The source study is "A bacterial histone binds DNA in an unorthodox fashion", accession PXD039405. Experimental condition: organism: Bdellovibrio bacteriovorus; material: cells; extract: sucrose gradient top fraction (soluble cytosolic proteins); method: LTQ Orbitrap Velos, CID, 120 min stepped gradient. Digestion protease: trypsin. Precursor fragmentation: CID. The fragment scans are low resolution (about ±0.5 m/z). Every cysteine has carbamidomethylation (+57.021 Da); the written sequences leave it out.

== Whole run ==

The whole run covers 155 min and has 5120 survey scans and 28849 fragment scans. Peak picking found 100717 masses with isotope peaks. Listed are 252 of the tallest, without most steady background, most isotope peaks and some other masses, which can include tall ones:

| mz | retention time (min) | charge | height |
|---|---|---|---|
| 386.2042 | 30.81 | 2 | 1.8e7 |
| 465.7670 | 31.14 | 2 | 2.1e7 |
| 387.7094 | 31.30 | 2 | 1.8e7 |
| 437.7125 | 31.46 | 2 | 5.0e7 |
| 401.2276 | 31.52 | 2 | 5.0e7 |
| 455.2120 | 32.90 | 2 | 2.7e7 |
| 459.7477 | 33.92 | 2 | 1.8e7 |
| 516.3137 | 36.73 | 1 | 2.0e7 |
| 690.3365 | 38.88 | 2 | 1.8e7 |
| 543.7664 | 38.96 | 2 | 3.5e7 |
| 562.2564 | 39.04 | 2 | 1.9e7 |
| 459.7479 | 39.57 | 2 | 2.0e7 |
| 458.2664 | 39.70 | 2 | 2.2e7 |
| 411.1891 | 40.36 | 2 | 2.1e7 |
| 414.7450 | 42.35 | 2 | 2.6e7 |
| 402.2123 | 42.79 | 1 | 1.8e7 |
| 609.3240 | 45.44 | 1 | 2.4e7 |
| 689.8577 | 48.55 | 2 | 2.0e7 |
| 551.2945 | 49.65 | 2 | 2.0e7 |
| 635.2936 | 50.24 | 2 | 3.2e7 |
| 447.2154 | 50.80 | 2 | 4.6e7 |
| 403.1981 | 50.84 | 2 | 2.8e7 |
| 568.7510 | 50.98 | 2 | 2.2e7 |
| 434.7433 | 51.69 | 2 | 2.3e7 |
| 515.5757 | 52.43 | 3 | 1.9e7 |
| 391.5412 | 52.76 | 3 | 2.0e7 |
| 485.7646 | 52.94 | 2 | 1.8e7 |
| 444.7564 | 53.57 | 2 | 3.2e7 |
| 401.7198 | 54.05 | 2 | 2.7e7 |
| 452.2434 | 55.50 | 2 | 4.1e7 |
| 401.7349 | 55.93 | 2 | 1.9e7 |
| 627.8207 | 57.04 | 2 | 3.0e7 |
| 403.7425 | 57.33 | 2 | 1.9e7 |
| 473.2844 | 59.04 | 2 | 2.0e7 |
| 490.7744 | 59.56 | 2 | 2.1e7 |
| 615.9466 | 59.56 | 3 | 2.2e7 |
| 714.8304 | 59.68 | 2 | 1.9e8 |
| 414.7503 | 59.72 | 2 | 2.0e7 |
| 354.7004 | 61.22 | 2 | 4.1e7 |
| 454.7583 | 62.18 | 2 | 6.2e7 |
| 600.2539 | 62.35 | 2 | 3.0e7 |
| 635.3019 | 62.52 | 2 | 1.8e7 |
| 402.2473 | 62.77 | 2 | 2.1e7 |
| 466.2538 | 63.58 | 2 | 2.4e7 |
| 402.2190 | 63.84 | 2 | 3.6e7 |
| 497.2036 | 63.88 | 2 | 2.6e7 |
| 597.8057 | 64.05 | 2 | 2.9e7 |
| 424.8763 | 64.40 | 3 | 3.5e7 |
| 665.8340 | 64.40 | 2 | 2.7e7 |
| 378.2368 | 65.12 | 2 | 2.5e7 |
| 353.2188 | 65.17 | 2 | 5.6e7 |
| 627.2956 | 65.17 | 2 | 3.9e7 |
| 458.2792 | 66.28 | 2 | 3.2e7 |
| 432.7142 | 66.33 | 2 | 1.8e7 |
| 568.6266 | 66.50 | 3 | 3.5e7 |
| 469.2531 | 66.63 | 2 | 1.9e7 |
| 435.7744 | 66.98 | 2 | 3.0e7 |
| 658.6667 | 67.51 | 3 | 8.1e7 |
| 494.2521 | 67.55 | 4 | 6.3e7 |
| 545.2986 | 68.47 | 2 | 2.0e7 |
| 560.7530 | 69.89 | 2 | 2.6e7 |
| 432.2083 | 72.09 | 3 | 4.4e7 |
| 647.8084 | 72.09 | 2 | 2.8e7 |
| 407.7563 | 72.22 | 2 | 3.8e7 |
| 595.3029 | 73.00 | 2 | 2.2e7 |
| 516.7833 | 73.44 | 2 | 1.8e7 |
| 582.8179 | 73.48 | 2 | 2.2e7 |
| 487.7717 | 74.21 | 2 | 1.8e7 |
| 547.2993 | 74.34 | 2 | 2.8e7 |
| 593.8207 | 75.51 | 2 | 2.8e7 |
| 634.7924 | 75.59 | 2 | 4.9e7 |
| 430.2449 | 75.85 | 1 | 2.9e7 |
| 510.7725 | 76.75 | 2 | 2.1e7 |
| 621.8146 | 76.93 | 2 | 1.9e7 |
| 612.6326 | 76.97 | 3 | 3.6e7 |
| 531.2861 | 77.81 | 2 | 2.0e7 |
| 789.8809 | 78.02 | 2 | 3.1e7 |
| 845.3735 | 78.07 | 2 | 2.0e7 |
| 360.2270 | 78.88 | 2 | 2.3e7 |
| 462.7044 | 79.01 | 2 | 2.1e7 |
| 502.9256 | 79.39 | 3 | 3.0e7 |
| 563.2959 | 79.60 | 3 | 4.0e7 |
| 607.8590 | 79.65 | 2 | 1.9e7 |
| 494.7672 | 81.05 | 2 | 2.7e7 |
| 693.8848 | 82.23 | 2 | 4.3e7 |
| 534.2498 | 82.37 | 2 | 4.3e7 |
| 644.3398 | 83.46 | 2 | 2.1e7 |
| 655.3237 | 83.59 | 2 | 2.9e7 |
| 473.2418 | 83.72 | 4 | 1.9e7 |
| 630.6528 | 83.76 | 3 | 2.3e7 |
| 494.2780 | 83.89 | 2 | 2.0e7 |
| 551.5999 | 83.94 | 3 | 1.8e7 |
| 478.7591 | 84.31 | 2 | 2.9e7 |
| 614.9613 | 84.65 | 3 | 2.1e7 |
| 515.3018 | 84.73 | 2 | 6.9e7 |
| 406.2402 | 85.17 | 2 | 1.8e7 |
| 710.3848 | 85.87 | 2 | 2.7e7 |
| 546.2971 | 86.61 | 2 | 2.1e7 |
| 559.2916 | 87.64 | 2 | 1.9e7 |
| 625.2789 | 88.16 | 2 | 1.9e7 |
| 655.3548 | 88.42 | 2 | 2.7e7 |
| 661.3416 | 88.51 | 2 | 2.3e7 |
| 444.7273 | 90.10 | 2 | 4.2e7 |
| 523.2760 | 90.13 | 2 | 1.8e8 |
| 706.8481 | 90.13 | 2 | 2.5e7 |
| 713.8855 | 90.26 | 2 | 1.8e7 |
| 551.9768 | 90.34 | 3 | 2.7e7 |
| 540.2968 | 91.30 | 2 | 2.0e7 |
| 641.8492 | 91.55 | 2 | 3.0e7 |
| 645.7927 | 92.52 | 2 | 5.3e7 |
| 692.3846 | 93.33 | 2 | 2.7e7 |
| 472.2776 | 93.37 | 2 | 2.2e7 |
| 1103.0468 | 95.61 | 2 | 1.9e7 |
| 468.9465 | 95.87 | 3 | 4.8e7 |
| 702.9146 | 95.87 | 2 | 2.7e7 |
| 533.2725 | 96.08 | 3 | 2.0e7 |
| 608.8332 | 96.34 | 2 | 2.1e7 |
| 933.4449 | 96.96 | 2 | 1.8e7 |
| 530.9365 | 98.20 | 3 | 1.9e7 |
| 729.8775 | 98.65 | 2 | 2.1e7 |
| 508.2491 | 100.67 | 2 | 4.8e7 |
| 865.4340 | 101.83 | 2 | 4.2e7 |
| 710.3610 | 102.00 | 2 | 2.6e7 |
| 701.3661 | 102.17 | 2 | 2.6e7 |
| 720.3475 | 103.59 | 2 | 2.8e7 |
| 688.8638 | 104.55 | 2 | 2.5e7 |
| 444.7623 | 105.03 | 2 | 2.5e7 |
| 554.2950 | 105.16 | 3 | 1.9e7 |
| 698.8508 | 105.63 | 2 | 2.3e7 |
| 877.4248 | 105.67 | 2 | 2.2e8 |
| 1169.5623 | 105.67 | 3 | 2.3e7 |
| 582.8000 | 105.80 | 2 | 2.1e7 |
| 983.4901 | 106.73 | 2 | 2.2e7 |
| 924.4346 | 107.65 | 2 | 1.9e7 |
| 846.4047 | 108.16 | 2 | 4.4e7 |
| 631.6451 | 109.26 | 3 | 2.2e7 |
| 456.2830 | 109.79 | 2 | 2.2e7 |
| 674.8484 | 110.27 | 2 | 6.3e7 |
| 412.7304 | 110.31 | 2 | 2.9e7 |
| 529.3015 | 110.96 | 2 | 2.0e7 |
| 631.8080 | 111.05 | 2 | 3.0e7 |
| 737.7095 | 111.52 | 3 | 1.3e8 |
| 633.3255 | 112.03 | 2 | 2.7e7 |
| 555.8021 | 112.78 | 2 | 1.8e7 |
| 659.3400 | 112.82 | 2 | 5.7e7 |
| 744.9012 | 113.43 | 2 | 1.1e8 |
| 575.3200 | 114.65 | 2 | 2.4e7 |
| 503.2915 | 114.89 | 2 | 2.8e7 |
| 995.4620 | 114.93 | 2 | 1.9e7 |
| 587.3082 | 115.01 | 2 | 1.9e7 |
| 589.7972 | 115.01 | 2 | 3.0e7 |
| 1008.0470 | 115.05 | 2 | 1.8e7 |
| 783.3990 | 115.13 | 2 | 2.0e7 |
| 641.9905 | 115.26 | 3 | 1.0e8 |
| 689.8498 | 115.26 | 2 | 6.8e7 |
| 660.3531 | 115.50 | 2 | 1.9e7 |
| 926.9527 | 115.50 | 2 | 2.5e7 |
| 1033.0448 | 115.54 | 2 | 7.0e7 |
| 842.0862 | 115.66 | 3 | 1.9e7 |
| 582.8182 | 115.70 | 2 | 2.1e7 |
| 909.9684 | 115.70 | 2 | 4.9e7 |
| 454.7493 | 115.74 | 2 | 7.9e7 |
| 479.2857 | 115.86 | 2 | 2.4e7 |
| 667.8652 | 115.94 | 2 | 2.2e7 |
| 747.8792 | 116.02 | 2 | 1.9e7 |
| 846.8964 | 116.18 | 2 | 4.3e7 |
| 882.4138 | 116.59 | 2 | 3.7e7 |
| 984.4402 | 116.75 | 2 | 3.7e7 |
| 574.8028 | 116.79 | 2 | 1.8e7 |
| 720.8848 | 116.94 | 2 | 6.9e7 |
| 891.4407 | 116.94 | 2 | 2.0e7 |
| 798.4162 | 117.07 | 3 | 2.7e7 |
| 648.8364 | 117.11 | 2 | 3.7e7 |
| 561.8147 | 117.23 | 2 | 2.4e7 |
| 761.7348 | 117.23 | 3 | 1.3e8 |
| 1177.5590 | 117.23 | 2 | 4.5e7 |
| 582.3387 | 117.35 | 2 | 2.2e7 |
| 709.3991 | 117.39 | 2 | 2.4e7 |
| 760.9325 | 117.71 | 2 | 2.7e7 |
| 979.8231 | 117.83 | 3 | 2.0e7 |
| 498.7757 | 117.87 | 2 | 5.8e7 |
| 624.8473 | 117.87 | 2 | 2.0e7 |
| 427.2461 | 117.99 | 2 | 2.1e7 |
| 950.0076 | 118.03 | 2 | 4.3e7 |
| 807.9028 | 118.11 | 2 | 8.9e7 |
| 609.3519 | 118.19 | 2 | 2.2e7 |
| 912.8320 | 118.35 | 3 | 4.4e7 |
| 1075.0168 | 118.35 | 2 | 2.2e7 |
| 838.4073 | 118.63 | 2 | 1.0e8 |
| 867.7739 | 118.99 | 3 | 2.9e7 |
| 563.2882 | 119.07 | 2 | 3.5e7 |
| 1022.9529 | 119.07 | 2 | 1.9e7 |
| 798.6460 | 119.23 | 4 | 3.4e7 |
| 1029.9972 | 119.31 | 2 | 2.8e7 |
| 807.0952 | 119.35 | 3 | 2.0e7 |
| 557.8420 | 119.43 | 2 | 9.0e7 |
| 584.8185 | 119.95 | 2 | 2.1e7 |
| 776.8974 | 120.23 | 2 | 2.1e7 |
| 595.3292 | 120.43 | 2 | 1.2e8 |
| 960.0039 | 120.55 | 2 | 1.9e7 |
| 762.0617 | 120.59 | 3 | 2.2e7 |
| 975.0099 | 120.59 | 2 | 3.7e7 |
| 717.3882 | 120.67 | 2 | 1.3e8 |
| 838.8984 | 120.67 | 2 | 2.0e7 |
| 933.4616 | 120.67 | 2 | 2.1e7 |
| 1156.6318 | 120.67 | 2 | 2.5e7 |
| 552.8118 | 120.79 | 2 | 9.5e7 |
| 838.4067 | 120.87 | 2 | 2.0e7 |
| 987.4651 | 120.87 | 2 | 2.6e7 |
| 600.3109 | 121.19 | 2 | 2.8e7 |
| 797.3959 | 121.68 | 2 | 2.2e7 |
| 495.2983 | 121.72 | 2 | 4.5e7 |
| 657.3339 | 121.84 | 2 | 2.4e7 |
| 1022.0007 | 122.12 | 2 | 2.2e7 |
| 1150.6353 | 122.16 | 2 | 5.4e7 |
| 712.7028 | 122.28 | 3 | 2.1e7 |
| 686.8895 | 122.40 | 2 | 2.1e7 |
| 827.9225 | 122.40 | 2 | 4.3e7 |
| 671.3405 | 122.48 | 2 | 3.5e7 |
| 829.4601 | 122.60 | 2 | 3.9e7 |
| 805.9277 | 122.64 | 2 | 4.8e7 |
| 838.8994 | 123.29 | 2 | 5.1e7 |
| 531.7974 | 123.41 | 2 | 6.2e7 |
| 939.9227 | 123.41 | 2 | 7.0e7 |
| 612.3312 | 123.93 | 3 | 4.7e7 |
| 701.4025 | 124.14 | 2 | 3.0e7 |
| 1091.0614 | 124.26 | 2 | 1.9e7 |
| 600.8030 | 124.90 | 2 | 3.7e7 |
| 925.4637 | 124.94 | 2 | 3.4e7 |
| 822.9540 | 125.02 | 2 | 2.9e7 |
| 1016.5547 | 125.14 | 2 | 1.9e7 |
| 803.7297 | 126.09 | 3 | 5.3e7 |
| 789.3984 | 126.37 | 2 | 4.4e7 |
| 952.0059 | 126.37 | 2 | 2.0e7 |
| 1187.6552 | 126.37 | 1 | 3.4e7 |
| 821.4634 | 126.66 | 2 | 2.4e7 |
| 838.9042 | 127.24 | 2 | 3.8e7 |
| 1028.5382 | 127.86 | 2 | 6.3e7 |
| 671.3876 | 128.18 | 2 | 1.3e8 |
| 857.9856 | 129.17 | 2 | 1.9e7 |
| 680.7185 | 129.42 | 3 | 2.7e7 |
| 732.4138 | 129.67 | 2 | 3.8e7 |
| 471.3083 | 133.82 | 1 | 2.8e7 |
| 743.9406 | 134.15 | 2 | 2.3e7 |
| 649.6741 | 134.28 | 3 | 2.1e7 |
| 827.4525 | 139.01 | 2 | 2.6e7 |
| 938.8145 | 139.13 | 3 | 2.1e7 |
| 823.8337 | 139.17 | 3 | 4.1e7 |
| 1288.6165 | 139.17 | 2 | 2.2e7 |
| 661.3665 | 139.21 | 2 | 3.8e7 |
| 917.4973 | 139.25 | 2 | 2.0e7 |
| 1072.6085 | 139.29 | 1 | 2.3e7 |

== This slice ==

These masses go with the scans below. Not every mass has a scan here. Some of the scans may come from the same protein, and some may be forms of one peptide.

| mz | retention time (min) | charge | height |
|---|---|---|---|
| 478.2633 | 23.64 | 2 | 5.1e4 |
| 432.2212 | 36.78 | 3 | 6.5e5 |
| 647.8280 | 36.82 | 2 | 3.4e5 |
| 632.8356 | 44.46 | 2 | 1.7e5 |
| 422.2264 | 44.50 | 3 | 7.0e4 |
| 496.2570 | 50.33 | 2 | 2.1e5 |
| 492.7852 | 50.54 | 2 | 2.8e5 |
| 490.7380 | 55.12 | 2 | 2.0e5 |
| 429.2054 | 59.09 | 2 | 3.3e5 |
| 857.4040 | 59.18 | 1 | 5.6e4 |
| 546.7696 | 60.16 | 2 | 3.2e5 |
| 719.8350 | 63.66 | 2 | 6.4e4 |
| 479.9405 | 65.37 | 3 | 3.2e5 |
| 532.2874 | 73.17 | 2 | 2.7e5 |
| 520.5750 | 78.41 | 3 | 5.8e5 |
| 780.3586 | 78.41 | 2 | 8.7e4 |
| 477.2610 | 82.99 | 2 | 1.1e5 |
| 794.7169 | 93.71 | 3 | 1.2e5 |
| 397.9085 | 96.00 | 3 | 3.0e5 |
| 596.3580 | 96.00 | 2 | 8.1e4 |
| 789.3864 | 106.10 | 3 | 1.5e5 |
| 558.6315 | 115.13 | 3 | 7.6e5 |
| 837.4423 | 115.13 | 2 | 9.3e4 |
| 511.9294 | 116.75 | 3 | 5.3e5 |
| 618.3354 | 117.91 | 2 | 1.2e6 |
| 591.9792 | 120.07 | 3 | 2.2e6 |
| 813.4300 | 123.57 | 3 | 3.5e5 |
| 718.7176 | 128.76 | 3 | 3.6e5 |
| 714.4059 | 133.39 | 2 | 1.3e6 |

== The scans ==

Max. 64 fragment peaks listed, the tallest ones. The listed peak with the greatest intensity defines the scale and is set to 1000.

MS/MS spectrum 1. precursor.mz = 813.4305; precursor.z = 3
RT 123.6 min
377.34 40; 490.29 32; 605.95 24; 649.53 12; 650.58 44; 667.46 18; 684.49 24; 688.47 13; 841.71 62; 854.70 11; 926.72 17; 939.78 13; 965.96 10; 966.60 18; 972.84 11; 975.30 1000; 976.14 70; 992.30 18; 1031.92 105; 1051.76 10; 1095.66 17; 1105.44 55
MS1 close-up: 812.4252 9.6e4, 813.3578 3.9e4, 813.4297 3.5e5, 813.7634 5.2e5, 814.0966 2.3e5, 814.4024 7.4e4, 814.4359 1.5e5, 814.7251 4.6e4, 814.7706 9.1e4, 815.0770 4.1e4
Shortlist:
* DNFLPGISAIISN[Deamidated]GHTQAQQVVK: 0.80
From: Putative metal-dependent hydrolase (Bd2896, Q6MJ87), if the peptide is right
Interpreted peaks: 975.30 is y(19)^2, 1031.92 is y(20)^2, 841.71 is y(16)^2, 1105.44 is y(21)^2, 650.58 is y(19)^3, 377.34 is b(3), 490.29 is b(4)

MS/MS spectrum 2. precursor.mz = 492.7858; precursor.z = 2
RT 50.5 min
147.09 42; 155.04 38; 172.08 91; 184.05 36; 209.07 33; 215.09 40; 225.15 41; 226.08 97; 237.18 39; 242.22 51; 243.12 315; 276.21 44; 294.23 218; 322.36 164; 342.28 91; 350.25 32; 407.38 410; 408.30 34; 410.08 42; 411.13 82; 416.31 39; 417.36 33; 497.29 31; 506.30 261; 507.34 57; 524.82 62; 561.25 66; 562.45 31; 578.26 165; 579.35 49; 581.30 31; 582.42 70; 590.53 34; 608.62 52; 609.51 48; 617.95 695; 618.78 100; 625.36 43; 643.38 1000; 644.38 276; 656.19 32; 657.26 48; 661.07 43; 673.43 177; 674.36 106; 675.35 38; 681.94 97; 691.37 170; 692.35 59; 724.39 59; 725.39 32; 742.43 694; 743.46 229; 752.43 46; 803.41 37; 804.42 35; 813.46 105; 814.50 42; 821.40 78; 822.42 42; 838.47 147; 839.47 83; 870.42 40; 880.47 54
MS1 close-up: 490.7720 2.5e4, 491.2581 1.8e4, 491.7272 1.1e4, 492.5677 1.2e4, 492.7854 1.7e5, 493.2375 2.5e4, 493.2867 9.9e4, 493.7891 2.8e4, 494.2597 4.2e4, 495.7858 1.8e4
Shortlist:
* NGAVHVIFK: 0.99
From: histidine kinase (cheA, Q6MQA1)
Interpreted peaks: 643.38 is y(5), 742.43 is y(6), 407.38 is y(3) or y(7)^2, 243.12 is b(3), 644.38 is y(5) iso1, 506.30 is y(4), 743.46 is y(6) iso1, 294.23 is y(2), 673.43 is b(7)-H2O, 691.37 is b(7), 578.26 is b(6), 322.36 is y(5)^2, 838.47 is b(8), 813.46 is y(7), 226.08 is b(3)-NH3, 172.08 is b(2), 342.28 is b(4), 839.47 is b(8) iso1, 821.40 is b(8)-NH3, 561.25 is b(6)-NH3, 692.35 is b(7) iso1, 507.34 is y(4) iso1, 579.35 is b(6) iso1, 276.21 is y(2)-H2O, 625.36 is y(5)-H2O, 147.09 is y(1), 814.50 is y(7) iso1, 822.42 is b(8)-NH3 iso1, 225.15 is b(3)-H2O, 215.09 is a(3), 870.42 is y(8), 155.04 is b(2)-NH3

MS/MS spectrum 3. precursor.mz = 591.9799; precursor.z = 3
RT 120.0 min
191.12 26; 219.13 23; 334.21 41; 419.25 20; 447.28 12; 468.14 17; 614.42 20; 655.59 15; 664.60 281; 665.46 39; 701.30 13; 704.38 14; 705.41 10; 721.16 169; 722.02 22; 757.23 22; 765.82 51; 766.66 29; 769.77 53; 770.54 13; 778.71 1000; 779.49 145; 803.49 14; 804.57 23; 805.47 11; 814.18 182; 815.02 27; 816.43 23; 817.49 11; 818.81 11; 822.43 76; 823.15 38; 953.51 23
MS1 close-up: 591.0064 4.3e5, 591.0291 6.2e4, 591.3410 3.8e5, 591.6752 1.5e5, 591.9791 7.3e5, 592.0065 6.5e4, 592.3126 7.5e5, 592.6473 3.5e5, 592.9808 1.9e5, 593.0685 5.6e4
Shortlist:
* FADLFNIHSDGPSLLK: 0.99
From: Putative metal-dependent hydrolase (Bd2896, Q6MJ87)
Interpreted peaks: 778.71 is y(14)^2, 664.60 is y(12)^2, 814.18 is y(15)^2, 721.16 is y(13)^2, 334.21 is b(3), 191.12 is a(2), 816.43 is y(8), 219.13 is b(2), 953.51 is y(9), 614.42 is y(6), 447.28 is b(4), 817.49 is y(8) iso1

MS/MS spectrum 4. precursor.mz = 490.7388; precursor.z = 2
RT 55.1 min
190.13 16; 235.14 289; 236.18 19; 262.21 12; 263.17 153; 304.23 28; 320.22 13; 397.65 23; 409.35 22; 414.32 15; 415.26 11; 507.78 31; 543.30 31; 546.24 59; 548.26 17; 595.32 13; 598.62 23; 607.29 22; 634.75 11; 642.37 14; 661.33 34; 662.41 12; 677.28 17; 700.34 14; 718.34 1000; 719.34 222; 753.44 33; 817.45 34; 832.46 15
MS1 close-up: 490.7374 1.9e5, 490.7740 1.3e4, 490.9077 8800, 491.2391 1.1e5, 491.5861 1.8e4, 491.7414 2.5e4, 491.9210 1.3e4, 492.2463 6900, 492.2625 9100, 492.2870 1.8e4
Shortlist:
* YVGDLEER: 0.99
From: Uncharacterized protein (Bd0794, Q6MPQ3)
Interpreted peaks: 718.34 is y(6), 235.14 is a(2), 719.34 is y(6) iso1, 263.17 is b(2), 546.24 is y(4), 661.33 is y(5), 817.45 is y(7), 304.23 is y(2), 409.35 is y(7)^2, 548.26 is b(5), 677.28 is b(6), 662.41 is y(5) iso1

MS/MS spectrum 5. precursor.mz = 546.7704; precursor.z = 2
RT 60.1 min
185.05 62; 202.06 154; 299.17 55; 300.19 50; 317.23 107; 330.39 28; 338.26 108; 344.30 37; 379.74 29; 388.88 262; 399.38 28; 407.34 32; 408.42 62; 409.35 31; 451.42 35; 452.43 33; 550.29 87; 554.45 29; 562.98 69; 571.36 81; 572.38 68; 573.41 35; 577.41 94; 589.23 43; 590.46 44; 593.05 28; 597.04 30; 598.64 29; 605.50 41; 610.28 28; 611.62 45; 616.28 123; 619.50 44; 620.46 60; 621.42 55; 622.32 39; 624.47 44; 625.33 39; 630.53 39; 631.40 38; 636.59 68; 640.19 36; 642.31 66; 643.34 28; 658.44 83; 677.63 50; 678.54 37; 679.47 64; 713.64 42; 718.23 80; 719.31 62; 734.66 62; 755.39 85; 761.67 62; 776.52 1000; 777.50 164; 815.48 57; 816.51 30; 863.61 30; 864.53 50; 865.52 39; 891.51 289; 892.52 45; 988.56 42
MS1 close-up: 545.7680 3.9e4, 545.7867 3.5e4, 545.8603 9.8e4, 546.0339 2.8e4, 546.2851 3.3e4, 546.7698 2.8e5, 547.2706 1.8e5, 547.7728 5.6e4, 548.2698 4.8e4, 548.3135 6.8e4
Shortlist:
* NSDPEVIYR: 0.99
From: Putative dehydrogenase (Bd3160, Q6MIJ6)
Interpreted peaks: 776.52 is y(6), 891.51 is y(7), 388.88 is y(6)^2, 777.50 is y(6) iso1, 202.06 is b(2), 338.26 is y(2), 317.23 is b(3), 550.29 is y(4), 755.39 is b(7), 642.31 is b(6), 679.47 is y(5), 185.05 is b(2)-NH3, 299.17 is b(3)-H2O, 892.52 is y(7) iso1, 451.42 is y(3), 643.34 is b(6) iso1

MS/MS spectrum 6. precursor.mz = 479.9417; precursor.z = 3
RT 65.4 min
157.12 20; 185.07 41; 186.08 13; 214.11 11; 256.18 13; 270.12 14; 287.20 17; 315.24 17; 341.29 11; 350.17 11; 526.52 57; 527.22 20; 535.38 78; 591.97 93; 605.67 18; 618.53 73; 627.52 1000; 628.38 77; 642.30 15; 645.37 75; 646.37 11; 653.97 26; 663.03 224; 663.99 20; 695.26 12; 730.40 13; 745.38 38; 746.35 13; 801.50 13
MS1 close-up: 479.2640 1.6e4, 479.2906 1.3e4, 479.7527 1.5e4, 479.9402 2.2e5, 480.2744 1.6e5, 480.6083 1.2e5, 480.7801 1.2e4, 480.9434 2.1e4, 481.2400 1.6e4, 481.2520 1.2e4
Shortlist:
* LAAIQGHTGIITDK: 0.90
From: Putative dehydrogenase (Bd3160, Q6MIJ6)
Interpreted peaks: 627.52 is y(12)^2, 663.03 is y(13)^2, 591.97 is y(11)^2, 535.38 is y(10)^2, 618.53 is y(12)-H2O^2, 185.07 is b(2), 653.97 is y(13)-H2O^2

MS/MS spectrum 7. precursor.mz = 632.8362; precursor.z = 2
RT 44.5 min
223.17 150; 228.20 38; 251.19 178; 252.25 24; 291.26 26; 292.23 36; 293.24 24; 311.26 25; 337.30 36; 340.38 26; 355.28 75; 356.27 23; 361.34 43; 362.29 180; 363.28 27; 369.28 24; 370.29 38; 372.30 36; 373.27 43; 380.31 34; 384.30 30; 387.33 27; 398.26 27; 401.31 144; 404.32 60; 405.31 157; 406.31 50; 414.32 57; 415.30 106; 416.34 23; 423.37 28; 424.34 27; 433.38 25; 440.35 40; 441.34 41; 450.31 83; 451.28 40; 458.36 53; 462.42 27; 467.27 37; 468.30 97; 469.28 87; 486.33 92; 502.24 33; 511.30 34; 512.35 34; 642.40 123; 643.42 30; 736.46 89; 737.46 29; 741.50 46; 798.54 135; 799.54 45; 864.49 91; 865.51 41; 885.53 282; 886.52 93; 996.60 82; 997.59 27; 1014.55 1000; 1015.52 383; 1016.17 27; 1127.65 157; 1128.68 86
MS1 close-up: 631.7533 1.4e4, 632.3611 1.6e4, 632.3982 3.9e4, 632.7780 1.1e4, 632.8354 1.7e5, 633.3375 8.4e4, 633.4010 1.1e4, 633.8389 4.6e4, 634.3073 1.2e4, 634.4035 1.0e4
Shortlist:
* HIESGVIQPER: 0.99
From: Putative dehydrogenase (Bd3160, Q6MIJ6)
Interpreted peaks: 1014.55 is y(9), 1015.52 is y(9) iso1, 885.53 is y(8), 362.29 is b(3)-H2O or y(6)-H2O^2, 251.19 is b(2), 1127.65 is y(10), 223.17 is a(2), 401.31 is y(3), 798.54 is y(7), 642.40 is y(5), 886.52 is y(8) iso1, 864.49 is b(8), 736.46 is b(7), 1128.68 is y(10) iso1, 996.60 is y(9)-H2O, 741.50 is y(6), 799.54 is y(7) iso1, 865.51 is b(8) iso1, 467.27 is b(4), 512.35 is y(4)-NH3, 380.31 is b(3), 511.30 is y(4)-H2O, 643.42 is y(5) iso1, 384.30 is y(3)-NH3, 737.46 is b(7) iso1

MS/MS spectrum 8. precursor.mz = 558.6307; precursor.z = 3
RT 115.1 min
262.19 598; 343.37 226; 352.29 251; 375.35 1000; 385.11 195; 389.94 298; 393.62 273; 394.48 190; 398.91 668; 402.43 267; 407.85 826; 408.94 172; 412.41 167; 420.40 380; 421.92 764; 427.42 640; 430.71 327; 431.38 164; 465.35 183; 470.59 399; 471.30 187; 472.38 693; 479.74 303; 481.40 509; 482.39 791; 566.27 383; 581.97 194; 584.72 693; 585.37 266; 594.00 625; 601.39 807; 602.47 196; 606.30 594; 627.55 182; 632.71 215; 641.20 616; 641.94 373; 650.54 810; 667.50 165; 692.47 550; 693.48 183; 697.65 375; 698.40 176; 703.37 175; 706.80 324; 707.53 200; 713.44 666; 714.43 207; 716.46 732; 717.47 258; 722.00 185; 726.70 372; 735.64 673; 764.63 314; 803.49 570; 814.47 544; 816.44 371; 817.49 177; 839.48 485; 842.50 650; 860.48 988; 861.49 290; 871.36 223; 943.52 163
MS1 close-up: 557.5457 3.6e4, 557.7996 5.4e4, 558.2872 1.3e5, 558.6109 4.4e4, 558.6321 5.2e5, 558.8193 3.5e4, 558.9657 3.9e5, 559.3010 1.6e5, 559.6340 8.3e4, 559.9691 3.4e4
Shortlist:
* SVHLEFTGSDLLIDK: 0.99
From: histidine kinase (cheA, Q6MQA1)
Interpreted peaks: 375.35 is y(3), 860.48 is y(8), 407.85 is b(7)^2, 650.54 is b(12)^2, 601.39 is y(5), 716.46 is y(6), 713.44 is b(6), 594.00 is b(11)^2, 262.19 is y(2), 803.49 is y(7), 814.47 is b(7), 481.40 is y(9)^2, 566.27 is b(5), 430.71 is y(8)^2, 706.80 is b(13)^2, 764.63 is b(14)^2, 479.74 is b(9)^2, 861.49 is y(8) iso1, 402.43 is y(7)^2, 717.47 is y(6) iso1, 871.36 is b(8), 714.43 is b(6) iso1, 602.47 is y(5) iso1, 943.52 is y(9)-H2O

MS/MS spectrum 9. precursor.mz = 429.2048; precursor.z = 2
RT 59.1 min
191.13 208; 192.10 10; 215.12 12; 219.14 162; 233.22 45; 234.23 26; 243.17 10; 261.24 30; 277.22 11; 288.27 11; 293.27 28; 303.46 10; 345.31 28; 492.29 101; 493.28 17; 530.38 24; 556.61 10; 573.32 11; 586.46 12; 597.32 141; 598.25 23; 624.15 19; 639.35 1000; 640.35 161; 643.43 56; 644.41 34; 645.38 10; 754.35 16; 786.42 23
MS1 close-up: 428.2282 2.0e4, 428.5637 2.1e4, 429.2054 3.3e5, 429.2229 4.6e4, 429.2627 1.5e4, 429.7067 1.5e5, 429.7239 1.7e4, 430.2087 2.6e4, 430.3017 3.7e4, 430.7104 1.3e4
Shortlist:
* AFFEESK: 0.99
From: histidine kinase (cheA, Q6MQA1)
Interpreted peaks: 639.35 is y(5), 191.13 is a(2), 219.14 is b(2), 640.35 is y(5) iso1, 492.29 is y(4), 345.31 is y(3)-H2O, 234.23 is y(2), 786.42 is y(6), 493.28 is y(4) iso1

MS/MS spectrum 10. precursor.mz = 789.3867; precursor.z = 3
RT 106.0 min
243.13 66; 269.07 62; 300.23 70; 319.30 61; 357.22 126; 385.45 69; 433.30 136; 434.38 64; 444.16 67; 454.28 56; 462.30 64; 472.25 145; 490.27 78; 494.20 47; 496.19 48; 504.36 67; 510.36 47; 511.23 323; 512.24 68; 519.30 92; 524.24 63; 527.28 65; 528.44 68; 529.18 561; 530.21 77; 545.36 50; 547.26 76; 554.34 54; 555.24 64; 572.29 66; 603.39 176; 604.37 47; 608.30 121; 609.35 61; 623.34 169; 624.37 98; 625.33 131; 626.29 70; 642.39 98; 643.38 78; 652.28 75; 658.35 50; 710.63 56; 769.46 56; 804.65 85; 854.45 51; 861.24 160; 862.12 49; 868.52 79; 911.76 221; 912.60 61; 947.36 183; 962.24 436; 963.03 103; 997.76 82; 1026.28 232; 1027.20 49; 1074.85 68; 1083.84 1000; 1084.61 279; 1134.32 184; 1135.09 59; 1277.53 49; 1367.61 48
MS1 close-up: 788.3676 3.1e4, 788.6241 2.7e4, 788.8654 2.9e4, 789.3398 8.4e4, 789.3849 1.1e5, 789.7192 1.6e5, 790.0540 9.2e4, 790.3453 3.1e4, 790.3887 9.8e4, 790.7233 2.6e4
Shortlist:
* VTDGATTLLYCGDMVPTSTHVK: 0.99
From: Putative metal-dependent hydrolase (Bd2896, Q6MJ87)
Interpreted peaks: 1083.84 is y(20)^2, 962.24 is y(17)^2, 1026.28 is y(19)^2, 911.76 is y(16)^2, 1134.32 is y(21)^2, 861.24 is y(15)^2, 608.30 is y(16)^3, 804.65 is y(14)^2, 997.76 is y(18)^2, 868.52 is y(8), 444.16 is b(5), 527.28 is b(6)-H2O, 769.46 is y(7), 554.34 is y(5)-NH3, 854.45 is b(9)-H2O, 545.36 is b(6), 1367.61 is b(13)

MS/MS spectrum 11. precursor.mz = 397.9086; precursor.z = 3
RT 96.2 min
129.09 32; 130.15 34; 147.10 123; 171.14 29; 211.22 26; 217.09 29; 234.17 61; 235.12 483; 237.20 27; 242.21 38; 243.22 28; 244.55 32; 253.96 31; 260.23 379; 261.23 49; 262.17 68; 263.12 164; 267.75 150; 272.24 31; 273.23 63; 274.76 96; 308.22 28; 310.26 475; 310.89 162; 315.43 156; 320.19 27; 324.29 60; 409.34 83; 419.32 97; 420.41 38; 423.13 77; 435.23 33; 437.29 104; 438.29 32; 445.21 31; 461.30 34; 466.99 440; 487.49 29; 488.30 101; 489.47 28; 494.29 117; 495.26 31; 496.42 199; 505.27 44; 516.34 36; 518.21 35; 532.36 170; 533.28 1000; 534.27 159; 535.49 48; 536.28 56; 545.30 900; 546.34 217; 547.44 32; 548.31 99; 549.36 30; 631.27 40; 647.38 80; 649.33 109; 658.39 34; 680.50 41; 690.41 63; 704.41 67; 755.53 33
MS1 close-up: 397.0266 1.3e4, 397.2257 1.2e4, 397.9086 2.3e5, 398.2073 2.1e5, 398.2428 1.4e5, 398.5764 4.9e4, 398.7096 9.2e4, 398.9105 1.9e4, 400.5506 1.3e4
Shortlist:
* TVHVPLGLDLK: 0.99
From: Putative esterase (Bd1918, Q6MLT7)
Interpreted peaks: 545.30 is y(5), 310.26 is a(3), 466.99 is b(9)^2, 260.23 is y(2), 546.34 is y(5) iso1, 496.42 is y(9)^2, 315.43 is b(6)-H2O^2, 267.75 is b(5)^2, 147.10 is y(1), 437.29 is b(4), 488.30 is y(4), 409.34 is b(8)^2, 647.38 is b(6), 704.41 is b(7), 273.23 is y(5)^2, 324.29 is b(6)^2, 242.21 is y(2)-H2O, 658.39 is y(6), 755.53 is y(7), 438.29 is b(4) iso1, 129.09 is y(1)-H2O, 489.47 is y(4) iso1, 320.19 is b(3)-H2O

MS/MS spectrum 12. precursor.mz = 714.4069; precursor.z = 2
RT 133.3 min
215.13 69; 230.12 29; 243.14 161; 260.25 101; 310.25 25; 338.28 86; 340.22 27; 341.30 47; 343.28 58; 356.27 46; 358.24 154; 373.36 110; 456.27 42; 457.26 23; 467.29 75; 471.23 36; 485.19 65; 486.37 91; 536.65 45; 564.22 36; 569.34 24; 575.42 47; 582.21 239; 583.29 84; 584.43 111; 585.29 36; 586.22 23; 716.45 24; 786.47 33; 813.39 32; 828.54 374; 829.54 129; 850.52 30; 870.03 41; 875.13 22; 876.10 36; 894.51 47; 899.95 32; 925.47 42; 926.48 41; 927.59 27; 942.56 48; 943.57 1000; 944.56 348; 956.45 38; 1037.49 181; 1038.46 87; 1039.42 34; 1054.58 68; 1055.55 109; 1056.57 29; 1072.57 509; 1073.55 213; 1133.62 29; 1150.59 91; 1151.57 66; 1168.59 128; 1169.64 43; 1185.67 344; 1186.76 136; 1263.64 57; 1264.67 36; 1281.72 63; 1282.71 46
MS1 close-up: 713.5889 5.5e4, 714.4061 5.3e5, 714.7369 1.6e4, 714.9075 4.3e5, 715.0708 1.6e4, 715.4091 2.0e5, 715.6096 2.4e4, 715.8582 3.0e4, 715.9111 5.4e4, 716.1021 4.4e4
Shortlist:
* EILEDLDNLILK: 0.99
From: histidine kinase (cheA, Q6MQA1)
Interpreted peaks: 943.57 is y(8), 1072.57 is y(9), 828.54 is y(7), 944.56 is y(8) iso1, 1185.67 is y(10), 582.21 is b(5)-H2O, 1073.55 is y(9) iso1, 1037.49 is b(9)-H2O, 243.14 is b(2), 358.24 is y(6)^2, 1186.76 is y(10) iso1, 829.54 is y(7) iso1, 1168.59 is b(10), 584.43 is y(10)-H2O^2, 373.36 is y(3), 1055.55 is b(9), 260.25 is y(2), 1150.59 is b(10)-H2O, 486.37 is y(4), 1038.46 is b(9)-H2O iso1, 338.28 is b(3)-H2O, 583.29 is b(5)-H2O iso1, 467.29 is b(4)-H2O, 215.13 is a(2), 1054.58 is y(9)-H2O, 485.19 is b(4), 1263.64 is b(11)-H2O, 942.56 is b(8), 1169.64 is b(10) iso1, 1056.57 is b(9) iso1

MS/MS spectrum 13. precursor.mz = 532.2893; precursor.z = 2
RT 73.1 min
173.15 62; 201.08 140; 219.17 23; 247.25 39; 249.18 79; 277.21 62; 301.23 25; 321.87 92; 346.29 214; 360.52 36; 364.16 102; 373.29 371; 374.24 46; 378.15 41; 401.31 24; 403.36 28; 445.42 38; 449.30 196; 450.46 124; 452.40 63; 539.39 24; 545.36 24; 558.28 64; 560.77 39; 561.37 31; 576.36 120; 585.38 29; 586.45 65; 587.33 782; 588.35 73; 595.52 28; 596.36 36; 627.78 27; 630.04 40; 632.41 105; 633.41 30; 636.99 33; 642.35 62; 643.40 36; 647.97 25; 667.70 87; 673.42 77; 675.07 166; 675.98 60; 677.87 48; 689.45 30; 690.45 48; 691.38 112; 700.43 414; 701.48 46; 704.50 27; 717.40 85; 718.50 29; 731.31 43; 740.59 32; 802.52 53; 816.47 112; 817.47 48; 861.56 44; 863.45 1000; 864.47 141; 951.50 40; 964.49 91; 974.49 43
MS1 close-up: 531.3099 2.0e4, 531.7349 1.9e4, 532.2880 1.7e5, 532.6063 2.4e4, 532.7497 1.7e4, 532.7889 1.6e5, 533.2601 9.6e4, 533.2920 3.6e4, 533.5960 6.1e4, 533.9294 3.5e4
Shortlist:
* VTYIVDPEK: 0.99
From: histidine kinase (cheA, Q6MQA1)
Interpreted peaks: 863.45 is y(7), 587.33 is y(5), 700.43 is y(6), 373.29 is y(3), 346.29 is b(3)-H2O, 449.30 is a(4), 864.47 is y(7) iso1, 201.08 is b(2), 576.36 is b(5), 691.38 is b(6), 364.16 is b(3), 964.49 is y(8), 673.42 is b(6)-H2O, 588.35 is y(5) iso1, 558.28 is b(5)-H2O, 173.15 is a(2), 374.24 is y(3) iso1, 701.48 is y(6) iso1

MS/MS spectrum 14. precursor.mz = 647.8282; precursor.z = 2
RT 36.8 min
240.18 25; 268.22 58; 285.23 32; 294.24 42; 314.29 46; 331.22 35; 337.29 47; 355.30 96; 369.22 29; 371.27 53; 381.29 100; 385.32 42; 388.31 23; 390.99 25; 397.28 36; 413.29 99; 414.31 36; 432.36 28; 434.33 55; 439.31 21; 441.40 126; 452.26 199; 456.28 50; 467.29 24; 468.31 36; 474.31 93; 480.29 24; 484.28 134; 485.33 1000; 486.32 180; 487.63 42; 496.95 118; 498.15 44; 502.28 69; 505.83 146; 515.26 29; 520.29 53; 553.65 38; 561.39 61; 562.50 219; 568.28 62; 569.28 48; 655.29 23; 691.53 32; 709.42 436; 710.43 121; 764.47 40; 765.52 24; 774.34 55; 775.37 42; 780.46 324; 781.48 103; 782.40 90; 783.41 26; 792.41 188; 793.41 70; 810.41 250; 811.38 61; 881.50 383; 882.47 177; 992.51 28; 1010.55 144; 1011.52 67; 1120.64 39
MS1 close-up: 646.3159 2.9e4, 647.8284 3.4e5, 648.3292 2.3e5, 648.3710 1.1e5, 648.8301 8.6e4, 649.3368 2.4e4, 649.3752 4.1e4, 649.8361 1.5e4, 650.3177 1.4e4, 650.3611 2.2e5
Shortlist:
* GNLETASHPNVR: 0.99
From: Putative metal-dependent hydrolase (Bd2896, Q6MJ87)
Interpreted peaks: 485.33 is y(4), 709.42 is y(6), 881.50 is y(8), 780.46 is y(7), 810.41 is b(8), 562.50 is y(10)^2, 792.41 is b(8)-H2O, 486.32 is y(4) iso1, 882.47 is y(8) iso1, 505.83 is y(9)^2, 1010.55 is y(9), 441.40 is y(8)^2, 710.43 is y(6) iso1, 496.95 is y(9)-H2O^2, 781.48 is y(7) iso1, 355.30 is y(6)^2, 1011.52 is y(9) iso1, 568.28 is b(6)-H2O, 811.38 is b(8) iso1, 268.22 is b(3)-NH3, 371.27 is y(3)-NH3, 1120.64 is b(11), 468.31 is y(4)-NH3, 397.28 is b(4)-NH3, 285.23 is b(3), 515.26 is b(5), 992.51 is y(9)-H2O, 467.29 is y(4)-H2O, 388.31 is y(3), 655.29 is b(7)-H2O

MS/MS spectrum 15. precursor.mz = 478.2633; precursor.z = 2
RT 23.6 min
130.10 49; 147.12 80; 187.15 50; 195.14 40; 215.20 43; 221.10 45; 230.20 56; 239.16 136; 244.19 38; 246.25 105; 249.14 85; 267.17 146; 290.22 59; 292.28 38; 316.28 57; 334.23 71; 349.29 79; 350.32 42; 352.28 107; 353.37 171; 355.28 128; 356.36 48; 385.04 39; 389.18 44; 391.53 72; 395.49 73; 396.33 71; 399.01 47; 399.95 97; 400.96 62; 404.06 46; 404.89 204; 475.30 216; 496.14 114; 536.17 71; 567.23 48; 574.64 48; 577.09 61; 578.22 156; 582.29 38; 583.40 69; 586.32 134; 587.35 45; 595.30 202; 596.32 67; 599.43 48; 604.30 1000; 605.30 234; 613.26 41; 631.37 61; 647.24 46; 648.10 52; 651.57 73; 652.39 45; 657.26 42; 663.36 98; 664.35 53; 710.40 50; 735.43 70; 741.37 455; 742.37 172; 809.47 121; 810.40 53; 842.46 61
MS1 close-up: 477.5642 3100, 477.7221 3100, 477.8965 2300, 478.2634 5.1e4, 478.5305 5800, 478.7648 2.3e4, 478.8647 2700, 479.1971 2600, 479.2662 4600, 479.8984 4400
Shortlist:
* LTHETQVK: 0.99
From: HutD-family protein (Bd2277, Q6MKV0)
Interpreted peaks: 604.30 is y(5), 741.37 is y(6), 605.30 is y(5) iso1, 475.30 is y(4), 742.37 is y(6) iso1, 586.32 is y(5)-H2O, 809.47 is b(7), 352.28 is b(3), 246.25 is y(2), 147.12 is y(1), 334.23 is b(3)-H2O, 842.46 is y(7), 810.40 is b(7) iso1, 187.15 is a(2), 710.40 is b(6), 130.10 is y(1)-NH3, 215.20 is b(2), 582.29 is b(5)

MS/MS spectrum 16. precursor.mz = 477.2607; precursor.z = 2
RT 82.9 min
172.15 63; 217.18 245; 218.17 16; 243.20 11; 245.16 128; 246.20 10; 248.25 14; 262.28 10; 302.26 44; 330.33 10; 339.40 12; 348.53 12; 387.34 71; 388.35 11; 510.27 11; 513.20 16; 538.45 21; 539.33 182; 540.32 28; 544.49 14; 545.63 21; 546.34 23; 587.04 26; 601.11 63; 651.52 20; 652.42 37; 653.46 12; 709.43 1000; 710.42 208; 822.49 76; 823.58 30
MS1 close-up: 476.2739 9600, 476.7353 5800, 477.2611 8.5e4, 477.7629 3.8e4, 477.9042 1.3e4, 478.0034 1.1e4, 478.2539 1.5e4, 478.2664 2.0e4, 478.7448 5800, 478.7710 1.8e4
Shortlist:
* MIGLGAYTK: 0.99
From: Putative dehydrogenase (Bd3160, Q6MIJ6)
Interpreted peaks: 709.43 is y(7), 217.18 is a(2), 710.42 is y(7) iso1, 539.33 is y(5), 245.16 is b(2), 822.49 is y(8), 387.34 is a(4), 302.26 is b(3), 652.42 is y(6), 823.58 is y(8) iso1, 540.32 is y(5) iso1, 653.46 is y(6) iso1

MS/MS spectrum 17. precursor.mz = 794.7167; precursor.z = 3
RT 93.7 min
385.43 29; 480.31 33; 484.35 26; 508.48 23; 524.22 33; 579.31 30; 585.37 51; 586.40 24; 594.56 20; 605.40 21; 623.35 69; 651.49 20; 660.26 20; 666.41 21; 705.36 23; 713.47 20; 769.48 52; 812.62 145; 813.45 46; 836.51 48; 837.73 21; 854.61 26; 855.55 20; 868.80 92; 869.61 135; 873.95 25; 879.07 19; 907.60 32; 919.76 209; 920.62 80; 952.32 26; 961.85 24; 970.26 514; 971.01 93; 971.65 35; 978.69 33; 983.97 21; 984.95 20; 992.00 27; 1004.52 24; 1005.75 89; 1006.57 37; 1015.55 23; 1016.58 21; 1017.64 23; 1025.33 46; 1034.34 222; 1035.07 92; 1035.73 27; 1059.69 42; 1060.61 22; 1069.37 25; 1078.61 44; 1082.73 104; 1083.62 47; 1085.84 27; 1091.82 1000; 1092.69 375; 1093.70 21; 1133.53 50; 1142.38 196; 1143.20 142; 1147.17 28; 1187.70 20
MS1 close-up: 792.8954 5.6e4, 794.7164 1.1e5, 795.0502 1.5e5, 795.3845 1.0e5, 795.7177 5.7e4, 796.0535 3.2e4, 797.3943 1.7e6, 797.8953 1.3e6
Against scan 10, this peptide measures about 15.99 Da heavier. The peaks in common include that scan's y(7). Moved by the same mass, divided by the ion's charge: that scan's y(14)^2 to 812.62, y(16)^2 to 919.76, y(17)^2 to 970.26, y(18)^2 to 1005.75, y(19)^2 to 1034.34.
Shortlist:
* VTDGATTLLYCGDM[Oxidation]VPTSTHVK: 0.99
From: Putative metal-dependent hydrolase (Bd2896, Q6MJ87)
Interpreted peaks: 1091.82 is y(20)^2, 970.26 is y(17)^2, 1034.34 is y(19)^2, 919.76 is y(16)^2, 1142.38 is y(21)^2, 812.62 is y(14)^2, 1082.73 is y(20)-H2O^2, 868.80 is y(15)^2 or y(8), 1005.75 is y(18)^2, 769.48 is y(7), 484.35 is y(4), 1017.64 is b(10)-H2O, 1015.55 is y(9), 1187.70 is y(11), 594.56 is y(11)^2

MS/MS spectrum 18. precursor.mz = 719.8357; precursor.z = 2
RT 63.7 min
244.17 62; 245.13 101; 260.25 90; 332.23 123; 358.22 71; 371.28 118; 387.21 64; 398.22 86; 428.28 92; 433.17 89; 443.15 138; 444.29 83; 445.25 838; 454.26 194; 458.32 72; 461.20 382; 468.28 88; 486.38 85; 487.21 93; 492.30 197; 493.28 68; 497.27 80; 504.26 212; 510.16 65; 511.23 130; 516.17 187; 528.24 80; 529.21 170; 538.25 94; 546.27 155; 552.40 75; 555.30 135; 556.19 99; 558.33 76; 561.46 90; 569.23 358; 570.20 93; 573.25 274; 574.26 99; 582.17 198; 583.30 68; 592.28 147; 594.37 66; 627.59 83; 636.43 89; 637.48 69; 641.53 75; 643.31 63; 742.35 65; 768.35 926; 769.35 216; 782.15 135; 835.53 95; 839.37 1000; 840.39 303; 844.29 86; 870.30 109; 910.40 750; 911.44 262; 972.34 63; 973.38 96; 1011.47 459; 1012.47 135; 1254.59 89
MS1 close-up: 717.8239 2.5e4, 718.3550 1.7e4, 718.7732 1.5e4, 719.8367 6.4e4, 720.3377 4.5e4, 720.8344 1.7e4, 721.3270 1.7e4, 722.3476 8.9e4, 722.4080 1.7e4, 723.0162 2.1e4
Shortlist:
* IADQTAAAQDCFK: 0.99
From: HutD-family protein (Bd2277, Q6MKV0)
Interpreted peaks: 839.37 is y(7), 768.35 is y(6), 910.40 is y(8), 1011.47 is y(9), 569.23 is y(4), 840.39 is y(7) iso1, 911.44 is y(8) iso1, 769.35 is y(6) iso1, 454.26 is y(3), 529.21 is b(5), 1012.47 is y(9) iso1, 511.23 is b(5)-H2O, 870.30 is b(9), 570.20 is y(4) iso1, 428.28 is b(4), 1254.59 is y(11), 742.35 is b(8), 643.31 is a(7)

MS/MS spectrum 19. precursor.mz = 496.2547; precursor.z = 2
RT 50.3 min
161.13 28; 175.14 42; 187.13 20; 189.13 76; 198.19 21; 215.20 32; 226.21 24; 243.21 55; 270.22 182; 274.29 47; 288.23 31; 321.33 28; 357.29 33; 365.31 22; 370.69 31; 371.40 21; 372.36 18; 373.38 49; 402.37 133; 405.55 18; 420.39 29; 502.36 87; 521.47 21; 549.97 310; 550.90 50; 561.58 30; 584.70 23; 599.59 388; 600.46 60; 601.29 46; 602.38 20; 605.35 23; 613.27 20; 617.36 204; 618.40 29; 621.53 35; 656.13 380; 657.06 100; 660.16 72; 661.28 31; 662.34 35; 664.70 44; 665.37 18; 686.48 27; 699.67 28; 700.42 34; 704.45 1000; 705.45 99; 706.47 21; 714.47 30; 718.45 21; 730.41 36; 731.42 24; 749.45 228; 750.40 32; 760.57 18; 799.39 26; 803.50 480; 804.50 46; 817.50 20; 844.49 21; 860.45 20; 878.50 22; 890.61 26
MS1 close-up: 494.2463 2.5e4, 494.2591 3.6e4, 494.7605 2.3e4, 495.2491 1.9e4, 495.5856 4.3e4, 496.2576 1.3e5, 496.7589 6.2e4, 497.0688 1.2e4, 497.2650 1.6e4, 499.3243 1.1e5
Shortlist:
* TSVSDEVVR: 0.99
From: histidine kinase (cheA, Q6MQA1)
Interpreted peaks: 704.45 is y(6), 803.50 is y(7), 617.36 is y(5), 270.22 is b(3)-H2O, 402.37 is y(7)^2, 705.45 is y(6) iso1, 502.36 is y(4), 189.13 is b(2), 373.38 is y(3), 274.29 is y(2), 804.50 is y(7) iso1, 175.14 is y(1), 700.42 is b(7)-H2O, 357.29 is b(4)-H2O, 288.23 is b(3), 618.40 is y(5) iso1, 161.13 is a(2), 686.48 is y(6)-H2O, 890.61 is y(8), 799.39 is b(8)-H2O, 718.45 is b(7), 817.50 is b(8)

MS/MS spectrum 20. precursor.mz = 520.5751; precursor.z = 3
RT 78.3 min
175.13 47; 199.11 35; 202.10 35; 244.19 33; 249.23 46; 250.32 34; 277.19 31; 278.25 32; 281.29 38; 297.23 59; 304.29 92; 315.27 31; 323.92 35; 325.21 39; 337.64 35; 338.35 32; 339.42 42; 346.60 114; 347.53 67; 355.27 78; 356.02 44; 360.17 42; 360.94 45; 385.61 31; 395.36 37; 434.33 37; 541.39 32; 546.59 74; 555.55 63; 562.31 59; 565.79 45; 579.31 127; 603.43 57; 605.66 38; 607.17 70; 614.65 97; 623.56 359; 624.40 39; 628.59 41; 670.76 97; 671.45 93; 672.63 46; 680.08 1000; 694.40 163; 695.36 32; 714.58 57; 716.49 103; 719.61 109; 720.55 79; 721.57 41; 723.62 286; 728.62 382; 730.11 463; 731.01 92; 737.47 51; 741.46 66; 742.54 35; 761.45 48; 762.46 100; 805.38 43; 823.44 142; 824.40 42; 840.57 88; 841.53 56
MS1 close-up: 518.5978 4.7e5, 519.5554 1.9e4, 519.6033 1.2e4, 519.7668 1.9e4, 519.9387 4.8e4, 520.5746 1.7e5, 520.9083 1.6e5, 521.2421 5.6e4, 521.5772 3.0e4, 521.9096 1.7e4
Shortlist:
* NSIDHGIEDQFER: 0.99
From: histidine kinase (cheA, Q6MQA1)
Interpreted peaks: 680.08 is y(11)^2, 623.56 is y(10)^2, 723.62 is y(12)^2, 694.40 is y(5), 823.44 is y(6), 579.31 is y(4), 304.29 is y(2), 297.23 is b(3)-H2O, 737.47 is b(7), 175.13 is y(1), 824.40 is y(6) iso1, 202.10 is b(2), 695.36 is y(5) iso1, 315.27 is b(3)

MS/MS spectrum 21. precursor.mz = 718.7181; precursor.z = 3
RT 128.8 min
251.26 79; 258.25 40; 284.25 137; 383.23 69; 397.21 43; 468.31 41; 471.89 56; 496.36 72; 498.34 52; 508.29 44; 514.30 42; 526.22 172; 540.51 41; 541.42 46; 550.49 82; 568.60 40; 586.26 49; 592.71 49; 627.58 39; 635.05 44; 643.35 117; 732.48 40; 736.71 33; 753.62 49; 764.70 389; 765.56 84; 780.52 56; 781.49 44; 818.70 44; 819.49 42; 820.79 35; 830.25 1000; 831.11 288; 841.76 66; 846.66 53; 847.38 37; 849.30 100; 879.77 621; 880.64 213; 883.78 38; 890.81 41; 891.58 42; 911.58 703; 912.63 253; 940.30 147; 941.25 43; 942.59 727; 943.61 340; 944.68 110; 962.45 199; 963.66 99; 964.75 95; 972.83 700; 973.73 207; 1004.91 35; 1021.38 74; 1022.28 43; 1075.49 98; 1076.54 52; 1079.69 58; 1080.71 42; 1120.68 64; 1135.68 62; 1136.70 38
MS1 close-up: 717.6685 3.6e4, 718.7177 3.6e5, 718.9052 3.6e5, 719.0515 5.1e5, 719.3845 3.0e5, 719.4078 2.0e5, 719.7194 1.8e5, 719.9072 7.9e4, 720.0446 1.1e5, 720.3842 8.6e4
Shortlist:
* LPWVMGYDLHPLTLIEEK: 0.99
From: Putative metal-dependent hydrolase (Bd2896, Q6MJ87)
Interpreted peaks: 830.25 is y(14)^2, 942.59 is y(8), 972.83 is y(16)^2, 879.77 is y(15)^2, 764.70 is y(13)^2, 943.61 is y(8) iso1, 962.45 is b(8), 940.30 is b(16)^2, 1075.49 is b(9), 496.36 is b(4), 1079.69 is y(9), 1076.54 is b(9) iso1, 397.21 is b(3), 1080.71 is y(9) iso1, 540.51 is y(9)^2, 732.48 is y(6), 847.38 is b(7)

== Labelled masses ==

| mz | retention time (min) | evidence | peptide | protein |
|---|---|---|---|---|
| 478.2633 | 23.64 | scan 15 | LTHETQVK | HutD-family protein (Q6MKV0) |
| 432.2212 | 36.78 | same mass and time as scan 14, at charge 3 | GNLETASHPNVR | Putative metal-dependent hydrolase (Q6MJ87) |
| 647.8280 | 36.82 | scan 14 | GNLETASHPNVR | Putative metal-dependent hydrolase (Q6MJ87) |
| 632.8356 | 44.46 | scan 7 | HIESGVIQPER | Putative dehydrogenase (Q6MIJ6) |
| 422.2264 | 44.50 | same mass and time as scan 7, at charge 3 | HIESGVIQPER | Putative dehydrogenase (Q6MIJ6) |
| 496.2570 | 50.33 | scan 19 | TSVSDEVVR | cheA |
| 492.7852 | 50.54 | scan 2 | NGAVHVIFK | cheA |
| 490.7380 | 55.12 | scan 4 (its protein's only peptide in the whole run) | YVGDLEER | Uncharacterized protein (Q6MPQ3) (rests on one peptide) |
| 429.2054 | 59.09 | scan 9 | AFFEESK | cheA |
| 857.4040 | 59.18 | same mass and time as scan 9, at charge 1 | AFFEESK | cheA |
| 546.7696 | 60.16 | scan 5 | NSDPEVIYR | Putative dehydrogenase (Q6MIJ6) |
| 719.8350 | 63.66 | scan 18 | IADQTAAAQDCFK | HutD-family protein (Q6MKV0) |
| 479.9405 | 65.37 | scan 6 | LAAIQGHTGIITDK | Putative dehydrogenase (Q6MIJ6) |
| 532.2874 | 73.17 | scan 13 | VTYIVDPEK | cheA |
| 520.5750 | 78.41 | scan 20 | NSIDHGIEDQFER | cheA |
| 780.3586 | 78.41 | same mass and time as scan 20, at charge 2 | NSIDHGIEDQFER | cheA |
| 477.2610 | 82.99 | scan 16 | MIGLGAYTK | Putative dehydrogenase (Q6MIJ6) |
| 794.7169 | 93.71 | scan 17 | VTDGATTLLYCGDM[Oxidation]VPTSTHVK | Putative metal-dependent hydrolase (Q6MJ87) |
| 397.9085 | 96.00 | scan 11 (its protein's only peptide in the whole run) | TVHVPLGLDLK | Putative esterase (Q6MLT7) (rests on one peptide) |
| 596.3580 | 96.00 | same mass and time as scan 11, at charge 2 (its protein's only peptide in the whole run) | TVHVPLGLDLK | Putative esterase (Q6MLT7) (rests on one peptide) |
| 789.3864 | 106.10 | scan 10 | VTDGATTLLYCGDMVPTSTHVK | Putative metal-dependent hydrolase (Q6MJ87) |
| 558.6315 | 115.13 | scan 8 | SVHLEFTGSDLLIDK | cheA |
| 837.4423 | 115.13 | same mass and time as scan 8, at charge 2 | SVHLEFTGSDLLIDK | cheA |
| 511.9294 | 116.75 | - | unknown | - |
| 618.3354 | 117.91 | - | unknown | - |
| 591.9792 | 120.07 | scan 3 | FADLFNIHSDGPSLLK | Putative metal-dependent hydrolase (Q6MJ87) |
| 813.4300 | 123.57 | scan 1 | DNFLPGISAIISN[Deamidated]GHTQAQQVVK (uncertain) | Putative metal-dependent hydrolase (Q6MJ87), if the peptide is right |
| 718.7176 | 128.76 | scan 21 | LPWVMGYDLHPLTLIEEK | Putative metal-dependent hydrolase (Q6MJ87) |
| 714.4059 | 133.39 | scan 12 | EILEDLDNLILK | cheA |

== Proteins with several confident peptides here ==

- Scans 2, 8, 9, 12, 13, 19 and 20: 7 peptides of histidine kinase (cheA, Q6MQA1). These scans cover residues 30-48, 267-281, 297-309, 328-336, 493-501 and 554-562 of its 578 residues.
- Scans 3, 10, 14, 17 and 21: 4 peptides of Putative metal-dependent hydrolase (Bd2896, Q6MJ87). These scans cover residues 75-90, 140-151 and 201-240 of its 282 residues. Scan 1 may belong here too.
- Scans 5, 6, 7 and 16: 4 peptides of Putative dehydrogenase (Bd3160, Q6MIJ6). These scans cover residues 109-119, 414-422, 438-446 and 681-694 of its 709 residues.
- Scans 15 and 18: 2 peptides of HutD-family protein (Bd2277, Q6MKV0). These scans cover residues 160-180 of its 199 residues.